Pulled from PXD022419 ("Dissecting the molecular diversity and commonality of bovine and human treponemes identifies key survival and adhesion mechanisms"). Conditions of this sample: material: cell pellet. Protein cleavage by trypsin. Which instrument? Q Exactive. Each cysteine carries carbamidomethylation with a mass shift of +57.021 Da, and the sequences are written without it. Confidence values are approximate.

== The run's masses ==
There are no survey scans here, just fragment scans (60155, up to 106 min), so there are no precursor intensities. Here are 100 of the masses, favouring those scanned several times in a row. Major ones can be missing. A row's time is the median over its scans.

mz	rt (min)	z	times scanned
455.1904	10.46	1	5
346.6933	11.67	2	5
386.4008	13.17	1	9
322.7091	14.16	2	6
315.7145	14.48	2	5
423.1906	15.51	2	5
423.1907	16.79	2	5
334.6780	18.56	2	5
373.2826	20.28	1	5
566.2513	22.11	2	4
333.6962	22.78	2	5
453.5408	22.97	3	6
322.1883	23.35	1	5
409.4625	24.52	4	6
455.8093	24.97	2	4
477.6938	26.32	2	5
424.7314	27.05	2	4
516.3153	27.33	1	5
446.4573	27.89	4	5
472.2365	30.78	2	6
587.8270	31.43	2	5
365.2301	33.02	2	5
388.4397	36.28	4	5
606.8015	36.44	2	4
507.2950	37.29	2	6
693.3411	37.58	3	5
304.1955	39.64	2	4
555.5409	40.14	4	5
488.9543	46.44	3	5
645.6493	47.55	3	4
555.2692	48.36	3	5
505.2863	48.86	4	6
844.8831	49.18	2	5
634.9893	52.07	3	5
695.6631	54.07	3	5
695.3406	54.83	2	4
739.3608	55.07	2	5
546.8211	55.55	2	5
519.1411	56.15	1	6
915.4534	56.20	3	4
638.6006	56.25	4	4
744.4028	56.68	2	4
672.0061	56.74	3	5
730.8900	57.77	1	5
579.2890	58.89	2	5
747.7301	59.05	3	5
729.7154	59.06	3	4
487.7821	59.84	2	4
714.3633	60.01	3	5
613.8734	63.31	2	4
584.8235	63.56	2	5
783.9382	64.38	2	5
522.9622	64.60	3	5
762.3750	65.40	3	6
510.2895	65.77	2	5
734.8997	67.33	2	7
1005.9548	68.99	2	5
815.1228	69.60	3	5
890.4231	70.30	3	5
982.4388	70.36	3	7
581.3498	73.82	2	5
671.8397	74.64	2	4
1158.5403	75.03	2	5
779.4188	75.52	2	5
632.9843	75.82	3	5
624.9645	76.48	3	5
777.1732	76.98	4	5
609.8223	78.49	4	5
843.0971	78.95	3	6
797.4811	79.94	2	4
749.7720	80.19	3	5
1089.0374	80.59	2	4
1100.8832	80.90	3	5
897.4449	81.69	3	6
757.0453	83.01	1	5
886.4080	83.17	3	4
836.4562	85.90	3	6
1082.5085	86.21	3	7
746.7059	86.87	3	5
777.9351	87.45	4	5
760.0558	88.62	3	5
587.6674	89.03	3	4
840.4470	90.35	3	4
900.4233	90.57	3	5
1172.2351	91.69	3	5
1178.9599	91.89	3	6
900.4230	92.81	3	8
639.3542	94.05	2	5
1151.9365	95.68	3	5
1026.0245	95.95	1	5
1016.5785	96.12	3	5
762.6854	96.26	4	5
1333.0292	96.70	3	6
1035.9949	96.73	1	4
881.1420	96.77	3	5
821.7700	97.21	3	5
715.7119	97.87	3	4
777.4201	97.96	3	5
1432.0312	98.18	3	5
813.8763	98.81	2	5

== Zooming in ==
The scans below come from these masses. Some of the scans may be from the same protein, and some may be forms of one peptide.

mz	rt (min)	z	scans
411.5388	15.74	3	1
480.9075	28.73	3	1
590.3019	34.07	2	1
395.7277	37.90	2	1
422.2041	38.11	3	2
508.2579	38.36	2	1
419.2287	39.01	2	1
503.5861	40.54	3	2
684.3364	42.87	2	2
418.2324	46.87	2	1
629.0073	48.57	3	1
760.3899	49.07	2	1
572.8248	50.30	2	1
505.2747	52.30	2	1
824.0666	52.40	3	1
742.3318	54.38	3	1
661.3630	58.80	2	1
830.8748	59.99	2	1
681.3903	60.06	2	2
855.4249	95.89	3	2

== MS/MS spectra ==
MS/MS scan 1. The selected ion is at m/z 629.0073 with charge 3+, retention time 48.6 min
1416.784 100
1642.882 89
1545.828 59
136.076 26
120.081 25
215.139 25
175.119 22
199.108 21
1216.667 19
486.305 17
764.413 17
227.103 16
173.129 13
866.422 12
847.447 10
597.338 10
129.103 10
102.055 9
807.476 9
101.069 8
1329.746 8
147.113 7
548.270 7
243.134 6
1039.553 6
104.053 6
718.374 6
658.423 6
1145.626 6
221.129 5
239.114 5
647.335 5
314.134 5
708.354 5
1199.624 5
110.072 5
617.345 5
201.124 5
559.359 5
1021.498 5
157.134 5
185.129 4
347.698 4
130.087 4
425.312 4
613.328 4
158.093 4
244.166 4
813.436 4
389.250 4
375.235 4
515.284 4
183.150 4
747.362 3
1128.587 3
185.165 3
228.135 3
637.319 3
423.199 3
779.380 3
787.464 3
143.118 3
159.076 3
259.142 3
Proposed peptides: {"LEPESIASRDEVGILTR": "confident, 99%"}
From: Methyl-accepting chemotaxis protein (FUT82_16140, A0A0B7GWI5, Treponema phagedenis)
Labelled peaks:
m/z 102.055: imm. E
m/z 157.134: internal IA-CO
m/z 158.093: y1-NH3
m/z 159.076: internal AS
m/z 173.129: internal SI-CO
m/z 175.119: y1
m/z 185.129: internal IA
m/z 199.108: internal EP-CO
m/z 201.124: internal SI
m/z 215.139: a2
m/z 227.103: internal EP
m/z 243.134: b2
m/z 259.142: y2-NH3
m/z 314.134: internal PES
m/z 389.250: y3
m/z 559.359: y5
m/z 658.423: y6
m/z 764.413: y14-H2O^2
m/z 787.464: y7
m/z 813.436: y15-NH3^2
m/z 847.447: b16-NH3^2
m/z 1128.587: y10-NH3
m/z 1145.626: y10
m/z 1199.624: y11-NH3
m/z 1216.667: y11
m/z 1329.746: y12
m/z 1416.784: y13
m/z 1545.828: y14
m/z 1642.882: y15

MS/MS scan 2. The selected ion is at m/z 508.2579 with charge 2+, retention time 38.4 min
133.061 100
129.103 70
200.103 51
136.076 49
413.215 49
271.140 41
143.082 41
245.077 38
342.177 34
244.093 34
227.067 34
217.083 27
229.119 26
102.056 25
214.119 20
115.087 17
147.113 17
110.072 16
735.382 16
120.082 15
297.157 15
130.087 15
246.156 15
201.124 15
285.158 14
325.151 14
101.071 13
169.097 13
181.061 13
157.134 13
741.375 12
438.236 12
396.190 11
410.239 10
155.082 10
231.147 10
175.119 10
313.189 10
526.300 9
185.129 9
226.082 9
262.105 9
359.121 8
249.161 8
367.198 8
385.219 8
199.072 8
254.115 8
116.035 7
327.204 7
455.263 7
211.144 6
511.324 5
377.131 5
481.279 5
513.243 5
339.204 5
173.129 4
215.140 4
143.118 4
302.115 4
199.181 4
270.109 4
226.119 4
Proposed peptides: {"AAAQAIIDEN": "confident, 99%"}
From: ABC transporter, solute-binding protein (FUT82_04000, A0A0B7GWG8, Treponema phagedenis)
Labelled peaks:
m/z 101.071: imm. Q
m/z 102.056: imm. E
m/z 115.087: a2
m/z 116.035: y1-NH3
m/z 133.061: y1
m/z 143.082: b2
m/z 214.119: b3
m/z 244.093: y2-H2O
m/z 245.077: y2-NH3
m/z 262.105: y2
m/z 271.140: internal AAQ
m/z 313.189: internal QAI
m/z 325.151: b4-NH3
m/z 342.177: b4
m/z 359.121: y3-H2O
m/z 377.131: y3
m/z 385.219: a5
m/z 396.190: b5-NH3
m/z 413.215: b5
m/z 526.300: b6

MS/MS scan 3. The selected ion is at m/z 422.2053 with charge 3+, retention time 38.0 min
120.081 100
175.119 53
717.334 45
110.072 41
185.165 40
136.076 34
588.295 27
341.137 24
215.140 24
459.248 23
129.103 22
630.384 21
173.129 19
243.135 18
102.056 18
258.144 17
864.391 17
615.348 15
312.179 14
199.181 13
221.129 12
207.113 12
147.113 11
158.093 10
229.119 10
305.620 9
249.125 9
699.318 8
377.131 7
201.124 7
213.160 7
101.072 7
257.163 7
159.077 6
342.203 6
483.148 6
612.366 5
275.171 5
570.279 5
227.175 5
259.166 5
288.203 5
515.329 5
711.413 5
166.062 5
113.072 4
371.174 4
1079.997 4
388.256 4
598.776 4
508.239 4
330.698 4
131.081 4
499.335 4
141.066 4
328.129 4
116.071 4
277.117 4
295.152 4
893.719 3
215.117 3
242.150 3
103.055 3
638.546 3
Proposed peptides: {"LEGTFEEFHR": "confident, 99%"}
From: Nuclease SbcCD subunit D (sbcD, A0AAE6M5Y0, Treponema phagedenis)
Labelled peaks:
m/z 102.056: imm. E
m/z 110.072: imm. H
m/z 120.081: imm. F
m/z 131.081: internal GT-CO
m/z 141.066: internal GT-H2O
m/z 158.093: y1-NH3
m/z 159.077: internal GT
m/z 175.119: y1
m/z 215.140: a2
m/z 221.129: internal TF-CO
m/z 243.135: b2
m/z 249.125: internal TF
m/z 277.117: internal FE
m/z 295.152: y2-NH3
m/z 312.179: y2
m/z 459.248: y3
m/z 570.279: y4-H2O
m/z 588.295: y4
m/z 699.318: y5-H2O
m/z 717.334: y5

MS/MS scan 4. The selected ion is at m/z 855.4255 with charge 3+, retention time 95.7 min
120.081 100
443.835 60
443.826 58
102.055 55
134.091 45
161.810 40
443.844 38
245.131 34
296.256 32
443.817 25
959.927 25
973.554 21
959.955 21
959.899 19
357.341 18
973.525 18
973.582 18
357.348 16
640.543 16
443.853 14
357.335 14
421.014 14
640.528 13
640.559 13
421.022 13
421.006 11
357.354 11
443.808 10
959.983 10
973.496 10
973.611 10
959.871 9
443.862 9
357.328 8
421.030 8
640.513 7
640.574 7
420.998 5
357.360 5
Proposed peptides: no reliable match

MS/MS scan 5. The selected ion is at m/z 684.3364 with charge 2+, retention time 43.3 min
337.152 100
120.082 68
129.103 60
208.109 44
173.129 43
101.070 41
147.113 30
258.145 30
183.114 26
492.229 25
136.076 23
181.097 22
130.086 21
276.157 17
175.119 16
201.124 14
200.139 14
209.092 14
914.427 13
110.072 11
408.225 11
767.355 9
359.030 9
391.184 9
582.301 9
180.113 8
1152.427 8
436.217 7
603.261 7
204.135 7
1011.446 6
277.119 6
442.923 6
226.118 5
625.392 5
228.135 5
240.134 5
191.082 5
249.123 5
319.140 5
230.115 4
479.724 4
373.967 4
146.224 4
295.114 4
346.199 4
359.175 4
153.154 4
Proposed peptides: {"QPQVFFQTDEK isolated at M+1": "confident, 99%"}
From: Nuclease SbcCD subunit D (sbcD, A0AAE6M5Y0, Treponema phagedenis)
Labelled peaks:
m/z 101.070: a1
m/z 120.082: imm. F
m/z 129.103: y1-H2O
m/z 130.086: y1-NH3
m/z 147.113: y1
m/z 200.139: internal QV-CO
m/z 208.109: b2-H2O
m/z 209.092: b2-NH3
m/z 226.118: b2
m/z 228.135: internal QV
m/z 230.115: internal QT
m/z 258.145: y2-H2O
m/z 276.157: y2
m/z 337.152: b3-NH3
m/z 391.184: y3
m/z 436.217: b4-NH3
m/z 492.229: y4
m/z 582.301: b5-H2O
m/z 603.261: y5-NH3
m/z 767.355: y6
m/z 914.427: y7

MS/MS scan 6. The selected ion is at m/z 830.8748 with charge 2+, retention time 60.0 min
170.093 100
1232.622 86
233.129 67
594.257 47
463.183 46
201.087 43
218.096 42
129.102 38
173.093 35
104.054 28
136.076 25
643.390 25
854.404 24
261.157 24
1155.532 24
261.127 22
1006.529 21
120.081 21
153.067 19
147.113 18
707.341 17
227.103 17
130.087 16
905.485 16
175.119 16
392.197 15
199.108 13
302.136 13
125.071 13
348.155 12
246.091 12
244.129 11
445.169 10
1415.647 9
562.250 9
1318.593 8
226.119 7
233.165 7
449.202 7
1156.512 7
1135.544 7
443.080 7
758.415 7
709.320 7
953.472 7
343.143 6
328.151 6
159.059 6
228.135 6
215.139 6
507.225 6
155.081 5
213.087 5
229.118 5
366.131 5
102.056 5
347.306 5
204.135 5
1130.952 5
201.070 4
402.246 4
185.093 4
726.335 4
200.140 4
Proposed peptides: {"NMPYSDVFISDMNK": "confident, 99%"}
From: ABC transporter, solute-binding protein (FUT82_04000, A0A0B7GWG8, Treponema phagedenis)
Labelled peaks:
m/z 104.054: imm. M
m/z 120.081: imm. F
m/z 129.102: y1-H2O
m/z 130.087: y1-NH3
m/z 136.076: imm. Y
m/z 147.113: y1
m/z 218.096: a2
m/z 244.129: y2-NH3
m/z 246.091: b2
m/z 261.157: y2
m/z 302.136: internal SDV
m/z 343.143: b3
m/z 348.155: internal PYS
m/z 366.131: internal YSD
m/z 392.197: y3
m/z 449.202: internal SDVF
m/z 463.183: internal PYSD
m/z 507.225: y4
m/z 562.250: internal PYSDV
m/z 594.257: y5
m/z 707.341: y6
m/z 709.320: internal PYSDVF
m/z 854.404: y7
m/z 953.472: y8
m/z 1155.532: y10
m/z 1318.593: y11
m/z 1415.647: y12
Probable second peptide in the scan: AEIDPETFDQLNIR, charge 2, m/z 830.92; its peaks: y1 175.119, b2 201.087, y3 402.246, y5 643.390, y6 758.415, y7 905.485, y8 1006.529, y10 1232.622

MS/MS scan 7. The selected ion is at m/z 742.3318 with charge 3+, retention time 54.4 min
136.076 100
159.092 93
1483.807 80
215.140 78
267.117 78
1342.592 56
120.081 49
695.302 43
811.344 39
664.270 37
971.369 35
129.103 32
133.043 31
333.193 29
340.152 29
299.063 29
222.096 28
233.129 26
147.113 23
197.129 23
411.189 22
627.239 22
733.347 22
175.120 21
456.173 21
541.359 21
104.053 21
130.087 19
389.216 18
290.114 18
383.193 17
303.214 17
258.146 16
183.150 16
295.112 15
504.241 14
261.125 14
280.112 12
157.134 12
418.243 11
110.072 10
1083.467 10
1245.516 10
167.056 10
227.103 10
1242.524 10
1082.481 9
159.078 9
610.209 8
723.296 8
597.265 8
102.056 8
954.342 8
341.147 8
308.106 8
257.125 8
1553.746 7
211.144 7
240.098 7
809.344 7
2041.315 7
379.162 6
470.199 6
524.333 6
Proposed peptides: {"MYYSGAPLPYSFDEADDRK": "probable, 90%"}
From: Nuclease SbcCD subunit D (sbcD, A0AAE6M5Y0, Treponema phagedenis)
Labelled peaks:
m/z 102.056: imm. E
m/z 104.053: imm. M
m/z 120.081: imm. F
m/z 129.103: y1-H2O
m/z 130.087: y1-NH3
m/z 136.076: imm. Y
m/z 147.113: y1
m/z 267.117: a2
m/z 295.112: b2
m/z 303.214: y2
m/z 379.162: internal YSGA
m/z 418.243: y3
m/z 733.347: y6
m/z 1082.481: y9
m/z 1342.592: y11
Probable second peptide in the scan: EIPENDNGISALCFCDNQK, charge 3, m/z 742.00; its peaks: y3 389.216, y4 504.241, y5 664.270, y6 811.344, y7 971.369, y10 1242.524

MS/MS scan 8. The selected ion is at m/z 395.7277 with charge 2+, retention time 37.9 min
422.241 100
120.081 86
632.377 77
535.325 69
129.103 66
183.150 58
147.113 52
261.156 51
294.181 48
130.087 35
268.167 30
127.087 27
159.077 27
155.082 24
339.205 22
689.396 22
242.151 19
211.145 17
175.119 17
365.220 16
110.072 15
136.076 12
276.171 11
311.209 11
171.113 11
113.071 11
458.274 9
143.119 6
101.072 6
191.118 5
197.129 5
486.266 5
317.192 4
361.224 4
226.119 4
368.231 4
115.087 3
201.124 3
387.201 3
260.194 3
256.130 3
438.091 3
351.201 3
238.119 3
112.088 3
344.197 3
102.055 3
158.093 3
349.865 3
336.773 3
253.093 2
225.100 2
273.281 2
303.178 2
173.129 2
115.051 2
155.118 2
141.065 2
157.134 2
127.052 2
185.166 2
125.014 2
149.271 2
Proposed peptides: {"TGPLGAFK": "confident, 99%"}
From: Sodium-dependent transporter (FUT82_01095, A0AAE6M6N7, Treponema phagedenis)
Labelled peaks:
m/z 120.081: imm. F
m/z 127.087: internal GP-CO
m/z 129.103: y1-H2O
m/z 130.087: y1-NH3
m/z 141.065: b2-H2O
m/z 143.119: internal LG-CO
m/z 147.113: y1
m/z 155.082: internal GP
m/z 159.077: b2
m/z 171.113: internal LG
m/z 183.150: internal PL-CO
m/z 211.145: internal PL
m/z 238.119: b3-H2O
m/z 242.151: internal LGA
m/z 256.130: b3
m/z 268.167: y5^2
m/z 276.171: y2-H2O
m/z 294.181: y2
m/z 339.205: internal PLGA
m/z 351.201: b4-H2O
m/z 365.220: y3
m/z 422.241: y4
m/z 535.325: y5
m/z 632.377: y6
m/z 689.396: y7

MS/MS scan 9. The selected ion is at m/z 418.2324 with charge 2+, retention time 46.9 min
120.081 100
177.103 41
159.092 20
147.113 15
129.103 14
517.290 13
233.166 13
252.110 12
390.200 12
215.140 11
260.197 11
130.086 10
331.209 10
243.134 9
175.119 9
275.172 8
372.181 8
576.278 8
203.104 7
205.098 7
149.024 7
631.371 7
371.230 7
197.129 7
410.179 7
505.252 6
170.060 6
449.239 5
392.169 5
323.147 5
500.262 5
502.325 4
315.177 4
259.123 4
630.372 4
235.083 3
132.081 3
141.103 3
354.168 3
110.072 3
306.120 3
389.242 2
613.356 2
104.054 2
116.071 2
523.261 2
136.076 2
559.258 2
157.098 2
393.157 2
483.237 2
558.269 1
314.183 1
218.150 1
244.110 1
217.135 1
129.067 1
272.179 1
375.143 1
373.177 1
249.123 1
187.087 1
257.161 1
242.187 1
Proposed peptides: {"GFEIEIK": "confident, 99%"}
From: Uncharacterized protein (TPHV1_40093, A0A0B7H035, Treponema phagedenis)
Labelled peaks:
m/z 120.081: imm. F
m/z 129.103: y1-H2O
m/z 130.086: y1-NH3
m/z 147.113: y1
m/z 177.103: a2
m/z 187.087: b2-H2O
m/z 205.098: b2
m/z 215.140: internal EI-CO
m/z 242.187: y2-H2O
m/z 243.134: internal EI
m/z 260.197: y2
m/z 354.168: internal EIE-H2O
m/z 371.230: y3-H2O
m/z 372.181: internal EIE
m/z 389.242: y3
m/z 502.325: y4
m/z 613.356: y5-H2O
m/z 631.371: y5
Probable second peptide in the scan: NHASIVLWGVR, charge 3, m/z 417.91; its peaks: y1 175.119, b2 252.110, b3 323.147, y3 331.209, b4 410.179, y4 517.290, b5 523.261, y5 630.372

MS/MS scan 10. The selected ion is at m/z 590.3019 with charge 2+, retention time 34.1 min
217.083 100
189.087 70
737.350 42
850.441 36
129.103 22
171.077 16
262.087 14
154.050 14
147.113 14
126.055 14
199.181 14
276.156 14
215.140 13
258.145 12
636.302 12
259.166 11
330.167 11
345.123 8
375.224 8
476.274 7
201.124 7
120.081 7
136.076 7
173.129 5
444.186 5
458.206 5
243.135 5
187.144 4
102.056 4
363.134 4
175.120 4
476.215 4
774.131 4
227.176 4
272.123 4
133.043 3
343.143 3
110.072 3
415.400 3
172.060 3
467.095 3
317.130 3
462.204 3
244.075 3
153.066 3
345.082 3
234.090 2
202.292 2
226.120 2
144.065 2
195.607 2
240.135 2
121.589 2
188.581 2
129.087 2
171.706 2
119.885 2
Proposed peptides: {"SEILTCTVEK": "confident, 99%"}
From: Uncharacterized protein (TPHV1_40093, A0A0B7H035, Treponema phagedenis)
Labelled peaks:
m/z 102.056: imm. E
m/z 129.103: y1-H2O
m/z 133.043: imm. C(cam)
m/z 147.113: y1
m/z 173.129: internal TV-CO
m/z 187.144: internal LT-CO
m/z 189.087: a2
m/z 199.181: internal IL-CO
m/z 201.124: internal TV
m/z 215.140: internal LT
m/z 217.083: b2
m/z 227.176: internal IL
m/z 234.090: internal TC-CO
m/z 243.135: internal EI
m/z 244.075: internal TC-H2O
m/z 258.145: y2-H2O
m/z 262.087: internal TC
m/z 276.156: y2
m/z 330.167: b3
m/z 345.123: internal TCT-H2O
m/z 363.134: internal TCT
m/z 375.224: y3
m/z 462.204: internal TCTV
m/z 476.215: internal LTCT
m/z 476.274: y4
m/z 636.302: y5
m/z 737.350: y6
m/z 850.441: y7

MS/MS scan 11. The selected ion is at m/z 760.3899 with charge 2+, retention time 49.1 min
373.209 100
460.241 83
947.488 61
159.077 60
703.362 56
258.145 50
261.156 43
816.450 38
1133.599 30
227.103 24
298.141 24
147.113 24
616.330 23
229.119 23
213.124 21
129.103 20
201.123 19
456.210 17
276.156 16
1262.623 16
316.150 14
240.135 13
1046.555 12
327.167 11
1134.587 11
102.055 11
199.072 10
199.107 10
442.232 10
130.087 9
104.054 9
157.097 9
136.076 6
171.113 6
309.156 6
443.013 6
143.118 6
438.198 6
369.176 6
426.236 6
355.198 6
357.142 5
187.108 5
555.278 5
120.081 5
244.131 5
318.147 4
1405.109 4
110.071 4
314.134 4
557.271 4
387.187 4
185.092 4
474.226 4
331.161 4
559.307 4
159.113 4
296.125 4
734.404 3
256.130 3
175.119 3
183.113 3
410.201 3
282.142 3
Proposed peptides: {"SAVESVMLSGVSPEK": "confident, 99%"}
From: ABC transporter, solute-binding protein (FUT82_04000, A0A0B7GWG8, Treponema phagedenis)
Labelled peaks:
m/z 102.055: imm. E
m/z 104.054: imm. M
m/z 129.103: y1-H2O
m/z 130.087: y1-NH3
m/z 143.118: internal AV-CO
m/z 147.113: y1
m/z 157.097: internal GV
m/z 159.077: b2
m/z 159.113: internal SV-CO
m/z 171.113: internal AV
m/z 183.113: internal LS-H2O
m/z 185.092: internal SP
m/z 187.108: internal SV
m/z 199.107: internal PE-CO
m/z 201.123: internal LS
m/z 227.103: internal PE
m/z 229.119: internal VE
m/z 240.135: b3-H2O
m/z 244.131: internal SGV
m/z 258.145: b3
m/z 276.156: y2
m/z 296.125: internal SPE-H2O
m/z 298.141: internal VES-H2O
m/z 314.134: internal SPE
m/z 316.150: internal VES
m/z 318.147: internal SVM
m/z 331.161: internal SGVS
m/z 355.198: y3-H2O
m/z 369.176: b4-H2O
m/z 373.209: y3
m/z 387.187: b4
m/z 442.232: y4-H2O
m/z 456.210: b5-H2O
m/z 460.241: y4
m/z 474.226: b5
m/z 555.278: b6-H2O
m/z 559.307: y5
m/z 616.330: y6
m/z 703.362: y7
m/z 816.450: y8
m/z 947.488: y9
m/z 1046.555: y10
m/z 1133.599: y11
m/z 1262.623: y12

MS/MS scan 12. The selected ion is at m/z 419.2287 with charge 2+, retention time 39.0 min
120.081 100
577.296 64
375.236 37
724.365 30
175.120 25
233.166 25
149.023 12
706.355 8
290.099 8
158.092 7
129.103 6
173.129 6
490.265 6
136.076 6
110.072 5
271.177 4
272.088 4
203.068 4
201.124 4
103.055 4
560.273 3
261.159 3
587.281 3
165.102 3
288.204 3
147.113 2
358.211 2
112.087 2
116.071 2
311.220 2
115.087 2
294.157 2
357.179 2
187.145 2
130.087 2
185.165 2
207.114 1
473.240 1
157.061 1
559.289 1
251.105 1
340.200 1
Proposed peptides: {"LFSDSLR": "confident, 99%"}
From: Uncharacterized protein (TPHV1_40093, A0A0B7H035, Treponema phagedenis)
Labelled peaks:
m/z 112.087: imm. R-NH3
m/z 120.081: imm. F
m/z 158.092: y1-NH3
m/z 173.129: internal SL-CO
m/z 175.120: y1
m/z 201.124: internal SL
m/z 203.068: internal SD
m/z 233.166: a2
m/z 261.159: b2
m/z 271.177: y2-NH3
m/z 272.088: internal SDS-H2O
m/z 288.204: y2
m/z 290.099: internal SDS
m/z 358.211: y3-NH3
m/z 375.236: y3
m/z 473.240: y4-NH3
m/z 490.265: y4
m/z 559.289: y5-H2O
m/z 560.273: y5-NH3
m/z 577.296: y5
m/z 706.355: y6-H2O
m/z 724.365: y6

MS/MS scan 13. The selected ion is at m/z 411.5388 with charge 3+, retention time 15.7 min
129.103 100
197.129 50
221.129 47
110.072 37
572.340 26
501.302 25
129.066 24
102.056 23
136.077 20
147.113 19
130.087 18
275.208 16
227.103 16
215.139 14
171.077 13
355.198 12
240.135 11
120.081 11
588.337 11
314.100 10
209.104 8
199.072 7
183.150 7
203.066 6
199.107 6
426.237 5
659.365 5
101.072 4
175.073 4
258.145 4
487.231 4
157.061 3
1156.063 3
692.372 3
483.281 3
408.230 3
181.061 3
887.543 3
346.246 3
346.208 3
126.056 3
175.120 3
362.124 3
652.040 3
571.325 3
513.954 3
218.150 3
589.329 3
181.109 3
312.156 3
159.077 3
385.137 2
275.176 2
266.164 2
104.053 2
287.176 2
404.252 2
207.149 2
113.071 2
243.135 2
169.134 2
Proposed peptides: {"EIESDASPEKK": "confident, 99%"}
From: Nuclease SbcCD subunit D (sbcD, A0AAE6M5Y0, Treponema phagedenis)
Labelled peaks:
m/z 102.056: a1
m/z 129.103: y1-H2O
m/z 130.087: y1-NH3
m/z 147.113: y1
m/z 215.139: a2
m/z 243.135: b2
m/z 275.208: y2
m/z 355.198: internal PEK
m/z 404.252: y3
m/z 487.231: y9-NH3^2
m/z 501.302: y4
m/z 588.337: y5
m/z 659.365: y6

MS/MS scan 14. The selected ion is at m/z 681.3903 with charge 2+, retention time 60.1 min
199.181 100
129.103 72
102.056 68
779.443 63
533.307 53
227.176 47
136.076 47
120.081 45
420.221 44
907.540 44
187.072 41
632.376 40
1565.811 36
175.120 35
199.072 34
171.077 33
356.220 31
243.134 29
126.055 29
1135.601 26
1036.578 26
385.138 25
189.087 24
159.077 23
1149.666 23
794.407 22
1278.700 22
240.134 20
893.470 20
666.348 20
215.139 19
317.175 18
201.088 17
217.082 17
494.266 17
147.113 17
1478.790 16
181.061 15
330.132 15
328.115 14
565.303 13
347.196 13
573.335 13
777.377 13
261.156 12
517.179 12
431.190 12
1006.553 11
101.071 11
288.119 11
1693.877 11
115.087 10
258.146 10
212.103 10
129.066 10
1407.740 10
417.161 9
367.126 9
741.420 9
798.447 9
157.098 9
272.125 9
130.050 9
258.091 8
Proposed peptides: {"LIELVQTAFAEK": "confident, 99%"}
From: ABC transporter, solute-binding protein (FUT82_04000, A0A0B7GWG8, Treponema phagedenis)
Labelled peaks:
m/z 101.071: imm. Q
m/z 102.056: imm. E
m/z 120.081: imm. F
m/z 129.103: y1-H2O
m/z 147.113: y1
m/z 199.181: a2
m/z 227.176: b2
m/z 258.146: y2-H2O
m/z 347.196: y3
m/z 356.220: b3
m/z 494.266: y4
m/z 565.303: y5
m/z 666.348: y6
m/z 777.377: y7-NH3
m/z 794.407: y7
m/z 893.470: y8
m/z 1006.553: y9
m/z 1135.601: y10
Probable second peptide in the scan: ESEGASAEELEKFVIGTSR, charge 3, m/z 680.34; its peaks: y1 175.120, b2 217.082, y4 420.221, y5 533.307, y6 632.376, y7 779.443, y8 907.540, y9 1036.578, y10 1149.666, y13 1478.790, y16 1693.877

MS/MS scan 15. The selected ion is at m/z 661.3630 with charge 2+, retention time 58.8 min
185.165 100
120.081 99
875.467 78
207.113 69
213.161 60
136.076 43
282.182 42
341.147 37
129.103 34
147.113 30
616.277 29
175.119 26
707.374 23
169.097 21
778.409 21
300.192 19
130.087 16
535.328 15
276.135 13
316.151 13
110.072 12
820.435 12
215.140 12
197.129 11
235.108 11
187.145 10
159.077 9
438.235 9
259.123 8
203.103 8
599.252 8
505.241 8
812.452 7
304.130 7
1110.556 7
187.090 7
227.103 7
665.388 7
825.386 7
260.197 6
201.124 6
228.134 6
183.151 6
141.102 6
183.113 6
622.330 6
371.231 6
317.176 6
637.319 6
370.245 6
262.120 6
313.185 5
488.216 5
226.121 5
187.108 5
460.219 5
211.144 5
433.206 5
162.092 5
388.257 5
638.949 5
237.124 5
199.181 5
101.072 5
Proposed peptides: {"IVSFPAGDFQIK": "confident, 99%"}
From: Uncharacterized protein (TPHV1_40093, A0A0B7H035, Treponema phagedenis)
Labelled peaks:
m/z 101.072: imm. Q
m/z 120.081: imm. F
m/z 129.103: y1-H2O
m/z 130.087: y1-NH3
m/z 141.102: internal PA-CO
m/z 147.113: y1
m/z 169.097: internal PA
m/z 185.165: a2
m/z 187.108: internal VS
m/z 207.113: internal SF-CO
m/z 213.161: b2
m/z 226.121: internal PAG
m/z 235.108: internal SF
m/z 260.197: y2
m/z 276.135: internal FQ
m/z 282.182: b3-H2O
m/z 300.192: b3
m/z 341.147: internal PAGD
m/z 370.245: y3-H2O
m/z 371.231: y3-NH3
m/z 388.257: y3
m/z 438.235: y8^2
m/z 488.216: internal PAGDF
m/z 535.328: y4
m/z 616.277: internal PAGDFQ
m/z 707.374: y6
m/z 778.409: y7
m/z 875.467: y8

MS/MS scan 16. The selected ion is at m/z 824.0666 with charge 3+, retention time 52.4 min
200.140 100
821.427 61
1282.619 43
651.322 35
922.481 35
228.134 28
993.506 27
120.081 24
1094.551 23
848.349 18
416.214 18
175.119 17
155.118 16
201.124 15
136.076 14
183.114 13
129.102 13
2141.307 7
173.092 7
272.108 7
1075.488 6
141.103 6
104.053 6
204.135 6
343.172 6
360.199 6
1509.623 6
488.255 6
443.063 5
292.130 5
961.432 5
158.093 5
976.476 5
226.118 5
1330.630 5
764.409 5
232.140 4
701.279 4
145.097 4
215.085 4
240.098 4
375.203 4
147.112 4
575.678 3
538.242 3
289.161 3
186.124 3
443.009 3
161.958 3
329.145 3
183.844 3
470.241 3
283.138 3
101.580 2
Proposed peptides: {"NIFNKDNNDIGMTATGLYQQGR": "confident, 98%"}
From: ABC transporter, solute-binding protein (FUT82_04000, A0A0B7GWG8, Treponema phagedenis)
Labelled peaks:
m/z 104.053: imm. M
m/z 120.081: imm. F
m/z 136.076: imm. Y
m/z 145.097: internal TA-CO
m/z 158.093: y1-NH3
m/z 173.092: internal TA
m/z 175.119: y1
m/z 200.140: a2
m/z 228.134: b2
m/z 232.140: y2
m/z 292.130: internal YQ
m/z 343.172: y3-NH3
m/z 360.199: y3
m/z 375.203: b3
m/z 488.255: y4
m/z 538.242: b9^2
m/z 651.322: y5
m/z 764.409: y6
m/z 821.427: y7
m/z 922.481: y8
m/z 976.476: y9-NH3
m/z 993.506: y9
m/z 1075.488: b9
m/z 1094.551: y10
m/z 1282.619: y12

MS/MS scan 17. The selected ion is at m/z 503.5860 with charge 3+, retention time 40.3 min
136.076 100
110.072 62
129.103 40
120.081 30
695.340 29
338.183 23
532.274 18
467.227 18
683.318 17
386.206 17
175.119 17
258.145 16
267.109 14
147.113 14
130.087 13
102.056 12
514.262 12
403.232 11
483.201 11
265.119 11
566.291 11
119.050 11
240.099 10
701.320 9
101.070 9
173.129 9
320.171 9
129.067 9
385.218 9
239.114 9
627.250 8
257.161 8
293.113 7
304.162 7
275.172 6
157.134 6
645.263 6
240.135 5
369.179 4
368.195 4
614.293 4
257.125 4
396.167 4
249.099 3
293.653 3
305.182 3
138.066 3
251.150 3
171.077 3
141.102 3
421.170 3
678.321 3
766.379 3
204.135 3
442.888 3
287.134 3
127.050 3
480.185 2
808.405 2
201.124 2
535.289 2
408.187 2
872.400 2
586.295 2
Proposed peptides: {"SLHEFSLYEQQK": "confident, 99%"}
From: Nuclease SbcCD subunit D (sbcD, A0AAE6M5Y0, Treponema phagedenis)
Labelled peaks:
m/z 101.070: imm. Q
m/z 102.056: imm. E
m/z 110.072: imm. H
m/z 120.081: imm. F
m/z 129.103: y1-H2O
m/z 130.087: y1-NH3
m/z 136.076: imm. Y
m/z 147.113: y1
m/z 173.129: a2
m/z 201.124: b2
m/z 239.114: internal HE-CO
m/z 249.099: internal HE-H2O
m/z 251.150: internal LH
m/z 257.125: internal QQ
m/z 257.161: y2-H2O
m/z 258.145: y2-NH3
m/z 265.119: internal YE-CO
m/z 267.109: internal HE
m/z 275.172: y2
m/z 293.113: internal YE
m/z 320.171: b3-H2O
m/z 338.183: b3
m/z 385.218: y3-H2O
m/z 386.206: y3-NH3
m/z 403.232: y3
m/z 421.170: internal YEQ
m/z 467.227: b4
m/z 514.262: y4-H2O
m/z 532.274: y4
m/z 586.295: y9^2
m/z 614.293: b5
m/z 678.321: y5-NH3
m/z 683.318: b6-H2O
m/z 695.340: y5
m/z 701.320: b6

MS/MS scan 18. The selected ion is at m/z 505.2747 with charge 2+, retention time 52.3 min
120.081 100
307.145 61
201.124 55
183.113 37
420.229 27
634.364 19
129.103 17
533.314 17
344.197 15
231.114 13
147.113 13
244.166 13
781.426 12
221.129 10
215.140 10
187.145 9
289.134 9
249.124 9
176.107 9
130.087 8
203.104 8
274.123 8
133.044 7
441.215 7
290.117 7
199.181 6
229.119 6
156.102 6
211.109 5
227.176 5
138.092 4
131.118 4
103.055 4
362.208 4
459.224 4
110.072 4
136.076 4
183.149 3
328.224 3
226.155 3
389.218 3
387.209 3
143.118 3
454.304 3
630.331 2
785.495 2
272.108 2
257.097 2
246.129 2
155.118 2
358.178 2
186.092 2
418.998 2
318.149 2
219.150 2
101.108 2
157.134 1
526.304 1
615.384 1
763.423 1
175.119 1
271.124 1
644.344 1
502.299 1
Proposed peptides: {"EVFTLLCK": "confident, 99%"}
From: Nuclease SbcCD subunit D (sbcD, A0AAE6M5Y0, Treponema phagedenis)
Labelled peaks:
m/z 101.108: imm. K
m/z 120.081: imm. F
m/z 129.103: y1-H2O
m/z 130.087: y1-NH3
m/z 133.044: imm. C(cam)
m/z 147.113: y1
m/z 187.145: internal TL-CO
m/z 199.181: internal LL-CO
m/z 201.124: a2
m/z 211.109: b2-H2O
m/z 215.140: internal TL
m/z 221.129: internal FT-CO
m/z 227.176: internal LL
m/z 229.119: b2
m/z 231.114: internal FT-H2O
m/z 246.129: internal LC-CO
m/z 249.124: internal FT
m/z 274.123: internal LC
m/z 289.134: y2-H2O
m/z 290.117: y2-NH3
m/z 307.145: y2
m/z 328.224: internal TLL
m/z 344.197: internal FTL-H2O
m/z 358.178: b3-H2O
m/z 362.208: internal FTL
m/z 387.209: internal LLC
m/z 420.229: y3
m/z 459.224: b4-H2O
m/z 533.314: y4
m/z 634.364: y5
m/z 763.423: y6-H2O
m/z 781.426: y6

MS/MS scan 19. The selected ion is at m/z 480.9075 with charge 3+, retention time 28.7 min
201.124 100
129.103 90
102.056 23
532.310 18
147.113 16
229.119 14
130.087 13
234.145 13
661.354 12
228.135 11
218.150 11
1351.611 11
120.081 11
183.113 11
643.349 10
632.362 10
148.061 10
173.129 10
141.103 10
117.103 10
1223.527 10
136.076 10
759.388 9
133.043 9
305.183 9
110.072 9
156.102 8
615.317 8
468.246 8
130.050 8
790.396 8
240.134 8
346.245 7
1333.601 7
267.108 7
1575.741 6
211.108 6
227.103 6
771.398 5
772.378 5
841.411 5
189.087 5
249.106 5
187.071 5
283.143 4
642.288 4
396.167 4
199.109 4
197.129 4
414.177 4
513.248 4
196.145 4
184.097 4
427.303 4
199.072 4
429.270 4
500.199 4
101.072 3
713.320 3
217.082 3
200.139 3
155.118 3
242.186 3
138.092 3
Proposed peptides: {"IEKDNPEFYASK": "probable, 90%"}
From: ABC transporter, solute-binding protein (FUT82_04000, A0A0B7GWG8, Treponema phagedenis)
Labelled peaks:
m/z 102.056: imm. E
m/z 120.081: imm. F
m/z 129.103: y1-H2O
m/z 130.087: y1-NH3
m/z 136.076: imm. Y
m/z 147.113: y1
m/z 234.145: y2
m/z 305.183: y3
m/z 468.246: y4
m/z 615.317: y5
m/z 841.411: y7
Probable second peptide in the scan: DLVQLKGESCEEGEKAK, charge 4, m/z 480.74; its peaks: y2 218.150, b2 229.119, y3 346.245, y5 532.310, y6 661.354, y7 790.396, y11 1223.527, y12 1351.611

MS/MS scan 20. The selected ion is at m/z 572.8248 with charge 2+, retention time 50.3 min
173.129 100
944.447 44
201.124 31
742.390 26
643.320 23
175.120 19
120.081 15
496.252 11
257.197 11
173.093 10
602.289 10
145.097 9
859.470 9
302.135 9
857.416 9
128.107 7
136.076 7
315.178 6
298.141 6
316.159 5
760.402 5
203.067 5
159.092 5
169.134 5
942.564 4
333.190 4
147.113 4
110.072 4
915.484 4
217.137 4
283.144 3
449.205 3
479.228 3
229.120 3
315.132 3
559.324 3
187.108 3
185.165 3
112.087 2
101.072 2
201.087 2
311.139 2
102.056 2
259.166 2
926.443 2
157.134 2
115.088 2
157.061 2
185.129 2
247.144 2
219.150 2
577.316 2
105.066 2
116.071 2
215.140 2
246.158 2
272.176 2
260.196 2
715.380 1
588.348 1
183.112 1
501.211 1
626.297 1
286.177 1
Proposed peptides: {"TAIVGDAAWIK": "probable, 90%"}
From: ABC transporter, solute-binding protein (FUT82_04000, A0A0B7GWG8, Treponema phagedenis)
Labelled peaks:
m/z 145.097: a2
m/z 147.113: y1
m/z 159.092: imm. W
m/z 173.093: b2
m/z 260.196: y2
m/z 286.177: b3
m/z 588.348: y5
m/z 742.390: y7-H2O
m/z 760.402: y7
m/z 859.470: y8
Probable second peptide in the scan: SISDVFYSAR, charge 2, m/z 572.79; its peaks: y1 175.120, b2 201.124, y2 246.158, y3 333.190, y4 496.252, y5 643.320, y7 857.416, y8 944.447

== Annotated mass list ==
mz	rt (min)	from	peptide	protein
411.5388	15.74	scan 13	EIESDASPEKK	sbcD
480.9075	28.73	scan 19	IEKDNPEFYASK	ABC transporter, solute-binding protein (A0A0B7GWG8)
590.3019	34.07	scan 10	SEILTCTVEK	Uncharacterized protein (A0A0B7H035)
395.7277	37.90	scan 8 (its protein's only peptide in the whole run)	TGPLGAFK	Sodium-dependent transporter (A0AAE6M6N7) (rests on one peptide)
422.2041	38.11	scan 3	LEGTFEEFHR	sbcD
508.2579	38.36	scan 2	AAAQAIIDEN	ABC transporter, solute-binding protein (A0A0B7GWG8)
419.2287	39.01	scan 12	LFSDSLR	Uncharacterized protein (A0A0B7H035)
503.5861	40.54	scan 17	SLHEFSLYEQQK	sbcD
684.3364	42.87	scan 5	QPQVFFQTDEK isolated at M+1	sbcD
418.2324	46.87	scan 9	GFEIEIK	Uncharacterized protein (A0A0B7H035)
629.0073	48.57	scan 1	LEPESIASRDEVGILTR	Methyl-accepting chemotaxis protein (A0A0B7GWI5)
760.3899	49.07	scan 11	SAVESVMLSGVSPEK	ABC transporter, solute-binding protein (A0A0B7GWG8)
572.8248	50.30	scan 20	TAIVGDAAWIK	ABC transporter, solute-binding protein (A0A0B7GWG8)
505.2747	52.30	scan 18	EVFTLLCK	sbcD
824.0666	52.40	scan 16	NIFNKDNNDIGMTATGLYQQGR	ABC transporter, solute-binding protein (A0A0B7GWG8)
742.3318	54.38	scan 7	MYYSGAPLPYSFDEADDRK	sbcD
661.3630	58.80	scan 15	IVSFPAGDFQIK	Uncharacterized protein (A0A0B7H035)
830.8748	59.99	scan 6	NMPYSDVFISDMNK	ABC transporter, solute-binding protein (A0A0B7GWG8)
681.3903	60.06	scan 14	LIELVQTAFAEK	ABC transporter, solute-binding protein (A0A0B7GWG8)
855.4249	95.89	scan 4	no label	-

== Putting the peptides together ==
- Scans 2, 6, 11, 14, 16, 19 and 20: 7 peptides of ABC transporter, solute-binding protein (FUT82_04000, A0A0B7GWG8, Treponema phagedenis). These scans cover residues 71-82, 224-234, 259-292, 368-381, 400-414 and 421-430 of its 430 residues.
- Scans 3, 5, 7, 13, 17 and 18: 6 peptides of Nuclease SbcCD subunit D (sbcD, A0AAE6M5Y0, Treponema phagedenis). These scans cover residues 14-25, 228-246, 278-287, 328-338 and 367-385 of its 391 residues.
- Scans 9, 10, 12 and 15: 4 peptides of Uncharacterized protein (TPHV1_40093, A0A0B7H035, Treponema phagedenis). These scans cover residues 32-43, 66-72, 107-113 and 229-238 of its 322 residues.